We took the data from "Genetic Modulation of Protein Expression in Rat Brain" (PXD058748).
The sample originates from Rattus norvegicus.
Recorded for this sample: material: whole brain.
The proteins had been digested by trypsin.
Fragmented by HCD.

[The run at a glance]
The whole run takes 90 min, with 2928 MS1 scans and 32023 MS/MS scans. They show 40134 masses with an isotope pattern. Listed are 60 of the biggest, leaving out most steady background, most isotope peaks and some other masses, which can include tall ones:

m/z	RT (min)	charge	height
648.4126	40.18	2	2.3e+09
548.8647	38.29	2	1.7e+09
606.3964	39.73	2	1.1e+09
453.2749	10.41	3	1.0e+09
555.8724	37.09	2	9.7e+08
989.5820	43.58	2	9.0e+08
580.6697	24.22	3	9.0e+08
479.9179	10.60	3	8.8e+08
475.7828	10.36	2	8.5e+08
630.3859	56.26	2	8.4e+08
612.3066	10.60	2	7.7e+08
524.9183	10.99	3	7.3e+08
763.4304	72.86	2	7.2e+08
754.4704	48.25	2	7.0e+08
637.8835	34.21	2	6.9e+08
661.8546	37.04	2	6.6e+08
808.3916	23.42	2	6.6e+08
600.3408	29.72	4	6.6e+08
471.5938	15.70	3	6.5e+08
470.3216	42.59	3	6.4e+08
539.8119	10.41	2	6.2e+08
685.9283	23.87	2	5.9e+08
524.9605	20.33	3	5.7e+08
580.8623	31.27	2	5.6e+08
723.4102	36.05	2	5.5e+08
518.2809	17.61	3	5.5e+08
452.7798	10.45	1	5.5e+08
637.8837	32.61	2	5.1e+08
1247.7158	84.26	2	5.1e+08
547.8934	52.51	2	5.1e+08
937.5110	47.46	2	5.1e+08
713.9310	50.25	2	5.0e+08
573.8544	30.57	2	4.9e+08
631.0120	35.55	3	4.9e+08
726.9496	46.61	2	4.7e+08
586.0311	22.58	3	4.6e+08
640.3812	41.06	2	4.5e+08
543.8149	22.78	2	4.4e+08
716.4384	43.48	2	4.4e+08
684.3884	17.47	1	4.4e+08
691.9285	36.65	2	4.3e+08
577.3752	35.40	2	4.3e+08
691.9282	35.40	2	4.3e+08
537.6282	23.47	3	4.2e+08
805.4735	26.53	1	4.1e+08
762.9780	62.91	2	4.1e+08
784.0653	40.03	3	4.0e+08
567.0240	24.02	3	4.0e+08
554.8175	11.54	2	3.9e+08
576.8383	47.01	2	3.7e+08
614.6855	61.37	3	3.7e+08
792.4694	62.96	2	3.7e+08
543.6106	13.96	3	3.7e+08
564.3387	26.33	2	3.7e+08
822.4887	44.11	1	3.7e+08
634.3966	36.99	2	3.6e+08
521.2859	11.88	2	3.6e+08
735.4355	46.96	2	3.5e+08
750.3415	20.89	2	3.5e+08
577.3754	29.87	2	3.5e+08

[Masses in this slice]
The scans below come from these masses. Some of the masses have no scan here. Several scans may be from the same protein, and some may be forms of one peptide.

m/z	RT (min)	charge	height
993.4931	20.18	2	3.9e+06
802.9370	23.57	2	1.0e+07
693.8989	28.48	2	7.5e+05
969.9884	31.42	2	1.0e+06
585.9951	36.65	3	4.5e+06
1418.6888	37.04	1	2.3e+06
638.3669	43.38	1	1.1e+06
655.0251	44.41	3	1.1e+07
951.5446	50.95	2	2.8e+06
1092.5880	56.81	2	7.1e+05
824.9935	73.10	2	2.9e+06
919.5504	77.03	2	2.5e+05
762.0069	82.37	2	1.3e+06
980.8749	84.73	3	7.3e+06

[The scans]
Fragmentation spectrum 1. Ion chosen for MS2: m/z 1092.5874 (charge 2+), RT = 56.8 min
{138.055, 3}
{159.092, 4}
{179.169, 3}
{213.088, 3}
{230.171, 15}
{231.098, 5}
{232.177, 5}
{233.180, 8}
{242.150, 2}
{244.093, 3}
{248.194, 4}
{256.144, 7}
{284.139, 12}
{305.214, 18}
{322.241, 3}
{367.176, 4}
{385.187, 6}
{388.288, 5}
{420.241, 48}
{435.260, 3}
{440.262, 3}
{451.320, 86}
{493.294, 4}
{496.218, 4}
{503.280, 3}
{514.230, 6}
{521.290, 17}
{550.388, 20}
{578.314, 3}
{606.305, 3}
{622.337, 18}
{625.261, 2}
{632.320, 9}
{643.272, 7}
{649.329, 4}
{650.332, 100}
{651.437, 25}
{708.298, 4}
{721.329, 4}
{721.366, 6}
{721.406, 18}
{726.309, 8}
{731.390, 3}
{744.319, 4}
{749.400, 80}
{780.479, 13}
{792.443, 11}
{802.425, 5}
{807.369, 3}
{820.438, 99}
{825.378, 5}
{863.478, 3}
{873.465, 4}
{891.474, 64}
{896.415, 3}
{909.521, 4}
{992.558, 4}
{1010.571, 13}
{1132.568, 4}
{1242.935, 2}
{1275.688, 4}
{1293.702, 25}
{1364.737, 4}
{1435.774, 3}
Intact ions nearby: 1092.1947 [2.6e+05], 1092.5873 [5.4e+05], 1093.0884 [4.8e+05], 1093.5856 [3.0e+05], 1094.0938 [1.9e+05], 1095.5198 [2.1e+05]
First choice: (+304.21)-DTEVAAPWTEETVK(+304.21), probability 0.99
Fragment matches:
immonium W 159.092
int(TE-H2O) 213.088
int(TE) 231.098
int(VAA) 242.150
int(PW-CO) 256.144
int(PW) 284.139
intact tag 305.214
int(PWT-H2O) 367.176
int(PWT) 385.187
b1 420.241
y1 451.320
a2 493.294
b2-H2O 503.280
int(PWTE) 514.230
b2 521.290
y2 550.388
a3 622.337
b3-H2O 632.320
int(PWTEE) 643.272
b3 650.332
y3 651.437
a4 721.406
b4-H2O 731.390
int(PWTEET) 744.319
b4 749.400
y4 780.479
a5 792.443
b5-H2O 802.425
b5 820.438
a6 863.478
b6-H2O 873.465
b6 891.474
y5 909.521
y6-H2O 992.558
y6 1010.571
y8-H2O 1275.688
y8 1293.702
y9 1364.737
y10 1435.774

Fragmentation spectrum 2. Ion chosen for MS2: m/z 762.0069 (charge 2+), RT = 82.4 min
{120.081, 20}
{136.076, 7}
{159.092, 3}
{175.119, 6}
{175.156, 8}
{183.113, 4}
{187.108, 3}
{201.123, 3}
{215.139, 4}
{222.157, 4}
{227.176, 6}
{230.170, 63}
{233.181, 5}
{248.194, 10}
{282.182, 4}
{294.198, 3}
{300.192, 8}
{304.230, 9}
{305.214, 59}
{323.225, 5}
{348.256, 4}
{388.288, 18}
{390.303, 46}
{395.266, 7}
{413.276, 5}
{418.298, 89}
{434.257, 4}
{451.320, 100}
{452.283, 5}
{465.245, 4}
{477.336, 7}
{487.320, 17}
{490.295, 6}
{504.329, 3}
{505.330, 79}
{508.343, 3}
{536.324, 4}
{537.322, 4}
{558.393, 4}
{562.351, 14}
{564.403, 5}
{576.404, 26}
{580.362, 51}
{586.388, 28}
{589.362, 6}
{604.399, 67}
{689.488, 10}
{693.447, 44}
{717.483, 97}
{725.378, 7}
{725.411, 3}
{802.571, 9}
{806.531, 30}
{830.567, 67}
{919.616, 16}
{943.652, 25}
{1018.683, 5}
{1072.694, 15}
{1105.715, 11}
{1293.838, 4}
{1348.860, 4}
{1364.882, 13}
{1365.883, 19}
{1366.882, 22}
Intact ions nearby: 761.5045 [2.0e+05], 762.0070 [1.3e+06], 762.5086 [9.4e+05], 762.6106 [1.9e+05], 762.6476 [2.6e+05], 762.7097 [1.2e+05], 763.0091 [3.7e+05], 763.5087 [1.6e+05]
First choice: (+304.21)-LSVLLLEK(+304.21), probability 0.99
Fragment matches:
int(SV) 187.108
int(LL) 227.176
int(SVL-H2O) 282.182
int(SVL) 300.192
intact tag 305.214
a1 390.303
int(SVLL) 413.276
b1 418.298
y1 451.320
a2 477.336
b2-H2O 487.320
b2 505.330
y2-H2O 562.351
a3 576.404
y2 580.362
b3-H2O 586.388
b3 604.399
a4 689.488
y3 693.447
b4 717.483
a5 802.571
y4 806.531
b5 830.567
y5 919.616
b6 943.652
y6 1018.683
b7 1072.694
y7 1105.715

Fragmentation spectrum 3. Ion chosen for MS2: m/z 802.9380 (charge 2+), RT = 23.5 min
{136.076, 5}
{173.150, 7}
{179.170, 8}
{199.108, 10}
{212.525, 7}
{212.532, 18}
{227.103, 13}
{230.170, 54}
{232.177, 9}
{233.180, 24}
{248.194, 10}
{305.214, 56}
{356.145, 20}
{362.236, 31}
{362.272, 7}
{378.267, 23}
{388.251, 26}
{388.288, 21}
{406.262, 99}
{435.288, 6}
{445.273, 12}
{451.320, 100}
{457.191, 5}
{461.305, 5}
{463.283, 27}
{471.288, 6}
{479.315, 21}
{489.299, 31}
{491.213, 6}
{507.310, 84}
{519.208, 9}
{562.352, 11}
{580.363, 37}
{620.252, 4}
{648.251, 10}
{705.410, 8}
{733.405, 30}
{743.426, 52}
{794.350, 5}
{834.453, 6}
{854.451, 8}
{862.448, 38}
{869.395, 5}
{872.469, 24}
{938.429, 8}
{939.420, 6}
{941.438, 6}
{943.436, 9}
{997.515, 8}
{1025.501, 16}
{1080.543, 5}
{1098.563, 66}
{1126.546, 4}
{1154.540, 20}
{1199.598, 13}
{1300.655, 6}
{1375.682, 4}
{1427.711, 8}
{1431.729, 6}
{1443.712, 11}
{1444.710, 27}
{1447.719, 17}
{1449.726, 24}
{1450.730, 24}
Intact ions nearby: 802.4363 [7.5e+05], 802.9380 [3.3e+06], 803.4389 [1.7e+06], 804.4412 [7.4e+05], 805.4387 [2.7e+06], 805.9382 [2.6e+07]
First choice: (+304.21)-TTPEEYEK(+304.21), probability 0.99
Fragment matches:
immonium Y 136.076
int(TP) 199.108
int(PE) 227.103
intact tag 305.214
int(PEE) 356.145
a1 378.267
b1 406.262
y1 451.320
int(TPEE) 457.191
a2 479.315
b2-H2O 489.299
b2 507.310
int(PEEY) 519.208
y2-H2O 562.352
y2 580.363
int(PEEYE) 648.251
a4 705.410
b4 733.405
y3 743.426
a5 834.453
y4-H2O 854.451
b5 862.448
y4 872.469
y6-H2O 1080.543
y6 1098.563

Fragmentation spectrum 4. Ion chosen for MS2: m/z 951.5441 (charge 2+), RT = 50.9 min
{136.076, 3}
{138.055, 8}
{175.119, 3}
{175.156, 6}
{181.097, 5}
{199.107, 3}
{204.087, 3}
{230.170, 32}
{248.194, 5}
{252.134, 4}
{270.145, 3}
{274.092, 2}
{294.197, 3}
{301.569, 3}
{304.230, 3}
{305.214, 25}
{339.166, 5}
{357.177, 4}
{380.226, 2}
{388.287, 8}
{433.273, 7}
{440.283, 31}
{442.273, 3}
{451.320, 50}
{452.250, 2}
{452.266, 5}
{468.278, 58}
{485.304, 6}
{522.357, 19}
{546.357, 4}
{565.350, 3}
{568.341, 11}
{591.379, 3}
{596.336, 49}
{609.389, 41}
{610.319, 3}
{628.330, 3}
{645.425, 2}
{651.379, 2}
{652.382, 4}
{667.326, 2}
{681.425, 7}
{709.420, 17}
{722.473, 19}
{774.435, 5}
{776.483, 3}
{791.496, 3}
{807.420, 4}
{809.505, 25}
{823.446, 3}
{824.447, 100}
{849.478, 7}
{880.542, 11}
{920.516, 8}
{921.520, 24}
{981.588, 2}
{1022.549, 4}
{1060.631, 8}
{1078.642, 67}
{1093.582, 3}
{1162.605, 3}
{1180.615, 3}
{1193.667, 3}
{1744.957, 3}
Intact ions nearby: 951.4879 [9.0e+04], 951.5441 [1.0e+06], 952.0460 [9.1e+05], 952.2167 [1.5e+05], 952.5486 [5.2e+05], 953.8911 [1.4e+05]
First choice: (+304.21)-YQLDPTASISAK(+304.21), probability 0.99
Fragment matches:
immonium Y 136.076
int(PT-H2O) 181.097
int(PT) 199.107
int(PTA-H2O) 252.134
int(PTA) 270.145
intact tag 305.214
int(QLD) 357.177
a1 440.283
y1 451.320
b1 468.278
y2 522.357
a2 568.341
y3-H2O 591.379
b2 596.336
y3 609.389
a3 681.425
b3 709.420
y4 722.473
y5-H2O 791.496
b4-NH3 807.420
y5 809.505
b4 824.447
y6 880.542
y7 981.588
b6 1022.549
y8-H2O 1060.631
y8 1078.642
b7 1093.582
b8-H2O 1162.605
b8 1180.615
y9 1193.667

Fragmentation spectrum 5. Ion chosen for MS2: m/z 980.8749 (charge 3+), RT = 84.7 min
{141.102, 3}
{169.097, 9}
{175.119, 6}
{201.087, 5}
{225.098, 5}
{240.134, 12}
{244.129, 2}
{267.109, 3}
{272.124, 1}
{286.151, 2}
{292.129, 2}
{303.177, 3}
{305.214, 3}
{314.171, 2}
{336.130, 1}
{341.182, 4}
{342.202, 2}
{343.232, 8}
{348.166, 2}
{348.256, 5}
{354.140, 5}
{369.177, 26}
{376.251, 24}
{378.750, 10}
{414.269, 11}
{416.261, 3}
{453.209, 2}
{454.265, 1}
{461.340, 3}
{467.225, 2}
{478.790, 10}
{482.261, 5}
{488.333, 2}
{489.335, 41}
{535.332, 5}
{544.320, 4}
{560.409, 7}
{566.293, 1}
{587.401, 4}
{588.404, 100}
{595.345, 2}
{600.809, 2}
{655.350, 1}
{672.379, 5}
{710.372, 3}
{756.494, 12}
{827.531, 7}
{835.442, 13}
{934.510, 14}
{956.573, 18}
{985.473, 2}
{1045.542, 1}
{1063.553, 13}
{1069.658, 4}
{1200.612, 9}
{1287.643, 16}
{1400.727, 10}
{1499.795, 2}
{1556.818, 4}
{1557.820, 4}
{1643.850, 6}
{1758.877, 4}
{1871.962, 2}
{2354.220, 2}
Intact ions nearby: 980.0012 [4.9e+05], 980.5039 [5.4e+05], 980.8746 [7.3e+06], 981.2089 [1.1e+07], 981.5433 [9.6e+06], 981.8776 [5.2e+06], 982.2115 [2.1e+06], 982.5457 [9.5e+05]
First choice: (+304.21)-ALVPAAELLDSGVISHEVYQQLQR, probability 0.99
Fragment matches:
int(PA-CO) 141.102
int(PA) 169.097
y1 175.119
int(AE) 201.087
int(SH) 225.098
int(PAA) 240.134
int(SGV) 244.129
int(HE) 267.109
int(AAE) 272.124
y2-NH3 286.151
int(YQ) 292.129
y2 303.177
intact tag 305.214
int(AEL) 314.171
int(SHE-H2O) 336.130
int(LLD) 342.202
a1 348.256
int(SHE) 354.140
int(PAAE) 369.177
b1 376.251
y3 416.261
int(SHEV) 453.209
a2 461.340
int(ISHE) 467.225
int(PAAEL) 482.261
b2 489.335
y4 544.320
a3 560.409
b3 588.404
int(PAAELL) 595.345
y9^2 600.809
y5-NH3 655.350
y5 672.379
b5 756.494
b6 827.531
y6 835.442
y7 934.510
b7 956.573
y8-H2O 1045.542
y8 1063.553
b8 1069.658
y9 1200.612
y10 1287.643
y11 1400.727
y12 1499.795
y13 1556.818
y13 iso1 1557.820
y14 1643.850
y15 1758.877
y16 1871.962

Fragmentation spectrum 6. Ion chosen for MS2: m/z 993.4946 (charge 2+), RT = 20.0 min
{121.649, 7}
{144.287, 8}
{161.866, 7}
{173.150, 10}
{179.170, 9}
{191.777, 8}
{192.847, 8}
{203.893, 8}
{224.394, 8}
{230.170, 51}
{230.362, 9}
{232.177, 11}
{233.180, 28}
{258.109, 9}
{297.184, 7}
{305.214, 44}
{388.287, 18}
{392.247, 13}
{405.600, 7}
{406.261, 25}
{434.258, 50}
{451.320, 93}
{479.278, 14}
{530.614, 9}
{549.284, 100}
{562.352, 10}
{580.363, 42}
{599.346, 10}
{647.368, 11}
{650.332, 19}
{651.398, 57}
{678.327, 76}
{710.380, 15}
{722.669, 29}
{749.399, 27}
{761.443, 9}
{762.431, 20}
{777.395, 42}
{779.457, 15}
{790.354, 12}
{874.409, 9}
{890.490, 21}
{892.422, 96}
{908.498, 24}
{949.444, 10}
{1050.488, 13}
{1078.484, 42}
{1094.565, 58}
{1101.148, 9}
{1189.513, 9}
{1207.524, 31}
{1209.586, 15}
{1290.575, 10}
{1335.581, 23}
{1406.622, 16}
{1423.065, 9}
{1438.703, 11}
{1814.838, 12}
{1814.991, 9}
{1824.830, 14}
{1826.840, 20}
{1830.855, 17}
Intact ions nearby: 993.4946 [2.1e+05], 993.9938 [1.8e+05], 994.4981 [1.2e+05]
First choice: (+304.21)-EDEVDGEEQAEK(+304.21), probability 0.99
Fragment matches:
int(EQ) 258.109
intact tag 305.214
a1 406.261
b1 434.258
y1 451.320
b2 549.284
y2-H2O 562.352
y2 580.363
a3 650.332
y3 651.398
b3 678.327
a4 749.399
y4-H2O 761.443
y4-NH3 762.431
b4 777.395
y4 779.457
b5-H2O 874.409
y5-H2O 890.490
b5 892.422
y5 908.498
b6 949.444
a7 1050.488
b7 1078.484
y7 1094.565
b8-H2O 1189.513
b8 1207.524
y8 1209.586
b9 1335.581
b10 1406.622

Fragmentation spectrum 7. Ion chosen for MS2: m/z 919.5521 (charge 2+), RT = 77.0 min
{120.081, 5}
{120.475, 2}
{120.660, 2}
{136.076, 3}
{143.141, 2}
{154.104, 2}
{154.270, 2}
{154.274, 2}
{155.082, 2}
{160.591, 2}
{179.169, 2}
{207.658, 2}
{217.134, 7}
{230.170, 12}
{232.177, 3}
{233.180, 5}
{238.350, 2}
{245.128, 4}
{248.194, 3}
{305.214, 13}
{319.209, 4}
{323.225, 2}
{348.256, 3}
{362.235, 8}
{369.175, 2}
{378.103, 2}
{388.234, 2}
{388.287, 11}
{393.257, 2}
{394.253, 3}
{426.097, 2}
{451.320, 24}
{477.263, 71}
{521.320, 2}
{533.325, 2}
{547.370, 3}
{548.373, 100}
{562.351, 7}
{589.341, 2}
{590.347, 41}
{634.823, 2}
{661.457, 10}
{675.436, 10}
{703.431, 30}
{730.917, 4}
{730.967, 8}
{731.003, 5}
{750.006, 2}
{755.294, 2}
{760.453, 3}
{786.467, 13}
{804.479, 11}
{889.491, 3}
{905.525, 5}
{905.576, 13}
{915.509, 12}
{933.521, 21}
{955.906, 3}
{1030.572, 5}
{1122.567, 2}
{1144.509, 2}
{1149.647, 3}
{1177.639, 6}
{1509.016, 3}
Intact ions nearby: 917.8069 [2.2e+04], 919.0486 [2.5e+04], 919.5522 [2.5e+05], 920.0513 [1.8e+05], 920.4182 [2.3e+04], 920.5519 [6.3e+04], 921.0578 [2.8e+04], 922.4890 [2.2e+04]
First choice: (+304.21)-GDLITEPFLPK(+304.21), probability 0.99
Fragment matches:
immonium F 120.081
int(PF-CO) 217.134
int(PF) 245.128
intact tag 305.214
b1 362.235
y1 451.320
b2 477.263
y2 548.373
a3 562.351
b3 590.347
y3 661.457
a4 675.436
b4 703.431
b5-H2O 786.467
b5 804.479
a6 905.525
y5 905.576
b6-H2O 915.509
b6 933.521
b7 1030.572
a8 1149.647
b8 1177.639

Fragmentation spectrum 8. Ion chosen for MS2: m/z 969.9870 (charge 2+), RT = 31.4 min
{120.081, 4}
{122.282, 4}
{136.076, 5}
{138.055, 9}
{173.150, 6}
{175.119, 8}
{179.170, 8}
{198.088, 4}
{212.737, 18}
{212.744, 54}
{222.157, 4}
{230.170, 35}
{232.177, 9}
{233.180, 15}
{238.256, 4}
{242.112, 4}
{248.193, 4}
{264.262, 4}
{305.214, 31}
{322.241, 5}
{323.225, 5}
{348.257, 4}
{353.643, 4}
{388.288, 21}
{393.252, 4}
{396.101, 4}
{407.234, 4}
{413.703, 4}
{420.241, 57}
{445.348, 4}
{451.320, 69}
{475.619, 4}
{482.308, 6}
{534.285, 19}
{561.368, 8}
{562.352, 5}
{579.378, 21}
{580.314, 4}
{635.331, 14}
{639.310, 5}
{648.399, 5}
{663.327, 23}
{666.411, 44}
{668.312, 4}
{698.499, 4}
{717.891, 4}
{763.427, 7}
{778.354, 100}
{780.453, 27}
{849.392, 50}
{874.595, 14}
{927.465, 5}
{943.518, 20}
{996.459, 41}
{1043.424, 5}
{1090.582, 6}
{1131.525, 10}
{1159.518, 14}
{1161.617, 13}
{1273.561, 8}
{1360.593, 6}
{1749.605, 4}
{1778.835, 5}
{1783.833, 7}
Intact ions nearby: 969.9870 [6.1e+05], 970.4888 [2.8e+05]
First choice: (+304.21)-DNEDAFYNSQK(+304.21), probability 0.99
Fragment matches:
immonium F 120.081
immonium Y 136.076
intact tag 305.214
b1 420.241
y1 451.320
b2 534.285
y2-H2O 561.368
y2-NH3 562.352
y2 579.378
a3 635.331
y3-H2O 648.399
b3 663.327
y3 666.411
y4-NH3 763.427
b4 778.354
y4 780.453
b5 849.392
y5 943.518
b6 996.459
y6 1090.582
a7 1131.525
b7 1159.518
y7 1161.617
b8 1273.561
b9 1360.593

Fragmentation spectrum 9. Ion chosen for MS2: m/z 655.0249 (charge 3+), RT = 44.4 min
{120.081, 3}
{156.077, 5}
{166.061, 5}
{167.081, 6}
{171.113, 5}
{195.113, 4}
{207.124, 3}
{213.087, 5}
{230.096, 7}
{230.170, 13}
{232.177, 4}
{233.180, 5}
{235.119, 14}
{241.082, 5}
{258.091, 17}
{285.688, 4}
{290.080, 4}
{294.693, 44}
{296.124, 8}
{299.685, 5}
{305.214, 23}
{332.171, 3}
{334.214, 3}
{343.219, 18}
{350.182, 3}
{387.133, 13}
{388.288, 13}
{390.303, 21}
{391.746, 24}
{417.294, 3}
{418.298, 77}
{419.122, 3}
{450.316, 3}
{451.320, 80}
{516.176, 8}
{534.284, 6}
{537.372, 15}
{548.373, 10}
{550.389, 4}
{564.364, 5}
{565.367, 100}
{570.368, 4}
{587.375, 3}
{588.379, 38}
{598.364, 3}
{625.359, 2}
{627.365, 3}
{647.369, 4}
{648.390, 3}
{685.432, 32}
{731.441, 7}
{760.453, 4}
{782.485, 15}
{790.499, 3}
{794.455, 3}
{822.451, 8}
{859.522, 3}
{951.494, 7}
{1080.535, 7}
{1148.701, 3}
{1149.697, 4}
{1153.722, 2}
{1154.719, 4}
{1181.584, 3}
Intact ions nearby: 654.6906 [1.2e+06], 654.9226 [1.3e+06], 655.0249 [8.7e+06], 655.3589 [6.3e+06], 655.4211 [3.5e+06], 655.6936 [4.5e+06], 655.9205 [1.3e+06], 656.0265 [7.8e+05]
First choice: (+304.21)-LFPC(+57.02)EETPPHK(+304.21), probability 0.99
Fragment matches:
immonium F 120.081
int(PP) 195.113
int(PH-CO) 207.124
int(PC(+57.02)-CO) 230.096
int(PH) 235.119
int(PC(+57.02)) 258.091
int(C(+57.02)E) 290.080
y2^2 294.693
intact tag 305.214
int(PPH) 332.171
y3^2 343.219
int(PC(+57.02)E) 387.133
a1 390.303
y4^2 391.746
b1 418.298
int(C(+57.02)EE) 419.122
y1 451.320
int(PC(+57.02)EE) 516.176
a2 537.372
b2 565.367
y2-H2O 570.368
y2 588.379
y3 685.432
y4 782.485
a4 794.455
b4 822.451
b5 951.494
b6 1080.535
b7 1181.584

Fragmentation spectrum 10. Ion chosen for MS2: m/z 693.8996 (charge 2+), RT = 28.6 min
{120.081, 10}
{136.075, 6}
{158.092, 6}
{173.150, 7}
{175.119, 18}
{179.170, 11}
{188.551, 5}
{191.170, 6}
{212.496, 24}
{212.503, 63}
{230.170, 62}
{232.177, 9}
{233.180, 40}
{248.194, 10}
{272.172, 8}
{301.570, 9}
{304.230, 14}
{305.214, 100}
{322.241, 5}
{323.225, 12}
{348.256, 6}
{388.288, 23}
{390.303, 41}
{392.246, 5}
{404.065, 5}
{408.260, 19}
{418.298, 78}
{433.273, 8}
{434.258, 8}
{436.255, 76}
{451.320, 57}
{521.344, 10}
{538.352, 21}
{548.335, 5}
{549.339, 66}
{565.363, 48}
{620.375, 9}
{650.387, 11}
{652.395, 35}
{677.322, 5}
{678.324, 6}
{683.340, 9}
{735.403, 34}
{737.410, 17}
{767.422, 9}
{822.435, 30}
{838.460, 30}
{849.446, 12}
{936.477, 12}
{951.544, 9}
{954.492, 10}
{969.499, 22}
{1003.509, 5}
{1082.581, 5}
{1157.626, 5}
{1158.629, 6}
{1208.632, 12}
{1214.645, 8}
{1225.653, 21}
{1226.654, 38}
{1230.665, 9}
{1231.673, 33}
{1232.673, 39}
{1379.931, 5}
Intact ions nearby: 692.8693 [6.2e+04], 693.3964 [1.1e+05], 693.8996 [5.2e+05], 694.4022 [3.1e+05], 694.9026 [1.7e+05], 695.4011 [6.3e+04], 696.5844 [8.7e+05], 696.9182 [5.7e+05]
First choice: (+304.21)-IMADNSK(+304.21), probability 0.99
Fragment matches:
intact tag 305.214
a1 390.303
b1 418.298
y1 451.320
a2 521.344
y2 538.352
b2 549.339
b3 620.375
y3 652.395
b4 735.403
y4 767.422
y5 838.460
b5 849.446
b6 936.477
y6 969.499

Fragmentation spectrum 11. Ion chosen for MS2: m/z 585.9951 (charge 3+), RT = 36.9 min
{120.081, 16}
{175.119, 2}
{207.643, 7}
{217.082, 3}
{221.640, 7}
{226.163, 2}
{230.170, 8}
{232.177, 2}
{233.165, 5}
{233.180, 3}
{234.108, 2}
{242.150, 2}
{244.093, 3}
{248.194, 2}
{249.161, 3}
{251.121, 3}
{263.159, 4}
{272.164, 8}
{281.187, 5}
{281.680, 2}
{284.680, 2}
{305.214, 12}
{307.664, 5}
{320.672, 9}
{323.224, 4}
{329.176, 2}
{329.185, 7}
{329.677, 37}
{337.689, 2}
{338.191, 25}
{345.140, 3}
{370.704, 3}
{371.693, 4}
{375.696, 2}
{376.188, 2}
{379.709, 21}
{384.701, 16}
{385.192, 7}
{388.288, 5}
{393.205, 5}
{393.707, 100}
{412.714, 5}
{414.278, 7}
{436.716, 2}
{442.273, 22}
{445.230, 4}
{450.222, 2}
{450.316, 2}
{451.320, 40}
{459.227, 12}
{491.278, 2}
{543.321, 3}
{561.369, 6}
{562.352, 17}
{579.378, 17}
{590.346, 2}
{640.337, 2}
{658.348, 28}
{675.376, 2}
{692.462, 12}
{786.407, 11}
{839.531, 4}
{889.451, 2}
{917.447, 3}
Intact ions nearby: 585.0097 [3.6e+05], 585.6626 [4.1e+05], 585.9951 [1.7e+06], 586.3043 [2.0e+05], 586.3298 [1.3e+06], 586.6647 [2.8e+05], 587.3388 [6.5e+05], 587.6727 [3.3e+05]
First choice: (+304.21)-HTDQMFLQK(+304.21), probability 0.99
Fragment matches:
immonium F 120.081
int(TD) 217.082
b1^2 221.640
y1^2 226.163
int(LQ) 242.150
int(DQ) 244.093
b2-H2O^2 263.159
b2^2 272.164
y2-NH3^2 281.680
intact tag 305.214
b3-H2O^2 320.672
b3^2 329.677
int(TDQ) 345.140
b4-H2O^2 384.701
b4-NH3^2 385.192
b4^2 393.707
a1 414.278
b1 442.273
b5-H2O^2 450.222
y1 451.320
b5^2 459.227
b2 543.321
y2-H2O 561.369
y2-NH3 562.352
y2 579.378
b3-H2O 640.337
b3 658.348
y3 692.462
b4 786.407
y4 839.531
a5 889.451
b5 917.447

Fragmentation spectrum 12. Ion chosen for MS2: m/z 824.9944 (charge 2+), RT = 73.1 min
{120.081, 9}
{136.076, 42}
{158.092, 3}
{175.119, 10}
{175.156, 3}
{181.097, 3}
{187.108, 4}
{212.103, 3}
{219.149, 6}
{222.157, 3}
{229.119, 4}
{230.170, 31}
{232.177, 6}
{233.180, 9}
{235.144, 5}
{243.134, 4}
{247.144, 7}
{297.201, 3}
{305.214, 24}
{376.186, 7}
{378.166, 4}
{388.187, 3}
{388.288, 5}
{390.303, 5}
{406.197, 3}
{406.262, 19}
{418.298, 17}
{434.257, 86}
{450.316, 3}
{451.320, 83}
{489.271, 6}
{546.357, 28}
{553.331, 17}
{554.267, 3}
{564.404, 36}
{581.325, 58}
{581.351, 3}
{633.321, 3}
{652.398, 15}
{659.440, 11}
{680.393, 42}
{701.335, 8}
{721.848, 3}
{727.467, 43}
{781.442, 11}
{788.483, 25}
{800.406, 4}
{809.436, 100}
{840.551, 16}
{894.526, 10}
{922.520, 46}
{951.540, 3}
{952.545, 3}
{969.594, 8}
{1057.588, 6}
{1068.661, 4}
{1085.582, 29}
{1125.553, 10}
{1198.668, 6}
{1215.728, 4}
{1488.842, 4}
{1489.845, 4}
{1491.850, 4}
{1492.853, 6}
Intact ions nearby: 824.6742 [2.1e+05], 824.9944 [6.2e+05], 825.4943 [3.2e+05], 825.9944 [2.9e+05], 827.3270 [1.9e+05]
First choice: (+304.21)-EFVEIYIK(+304.21), probability 0.99
Fragment matches:
immonium F 120.081
immonium Y 136.076
int(FV-CO) 219.149
int(VE) 229.119
int(EI) 243.134
int(FV) 247.144
intact tag 305.214
int(FVE) 376.186
int(EIY-H2O) 388.187
int(EIY) 406.197
a1 406.262
b1 434.257
y1 451.320
int(FVEI) 489.271
a2 553.331
y2 564.404
b2 581.325
a3 652.398
b3 680.393
y3 727.467
a4 781.442
b4 809.436
y4 840.551
a5 894.526
b5 922.520
y5 969.594
a6 1057.588
y6 1068.661
b6 1085.582
b7 1198.668
y7 1215.728

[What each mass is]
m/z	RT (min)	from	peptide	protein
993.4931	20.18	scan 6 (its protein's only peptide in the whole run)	(+304.21)-EDEVDGEEQAEK(+304.21)	Cfdp1 (rests on one peptide)
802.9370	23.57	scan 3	(+304.21)-TTPEEYEK(+304.21)	Nmral1
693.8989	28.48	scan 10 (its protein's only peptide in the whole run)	(+304.21)-IMADNSK(+304.21)	Eci1 (rests on one peptide)
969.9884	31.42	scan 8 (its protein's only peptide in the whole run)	(+304.21)-DNEDAFYNSQK(+304.21)	Tbc1d4 (rests on one peptide)
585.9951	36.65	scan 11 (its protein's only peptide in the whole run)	(+304.21)-HTDQMFLQK(+304.21)	Ppm1f (rests on one peptide)
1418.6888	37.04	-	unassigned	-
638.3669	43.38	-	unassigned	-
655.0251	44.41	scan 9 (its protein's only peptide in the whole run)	(+304.21)-LFPC(+57.02)EETPPHK(+304.21)	Bag5 (rests on one peptide)
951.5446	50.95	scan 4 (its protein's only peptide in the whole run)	(+304.21)-YQLDPTASISAK(+304.21)	Vdac2 (rests on one peptide)
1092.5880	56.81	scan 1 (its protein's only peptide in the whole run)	(+304.21)-DTEVAAPWTEETVK(+304.21)	Sympk (rests on one peptide)
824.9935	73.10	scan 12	(+304.21)-EFVEIYIK(+304.21)	Vps50
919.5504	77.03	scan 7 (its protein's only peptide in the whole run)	(+304.21)-GDLITEPFLPK(+304.21)	Slc35a2 (rests on one peptide)
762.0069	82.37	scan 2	(+304.21)-LSVLLLEK(+304.21)	Tkfc
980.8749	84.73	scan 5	(+304.21)-ALVPAAELLDSGVISHEVYQQLQR	Plec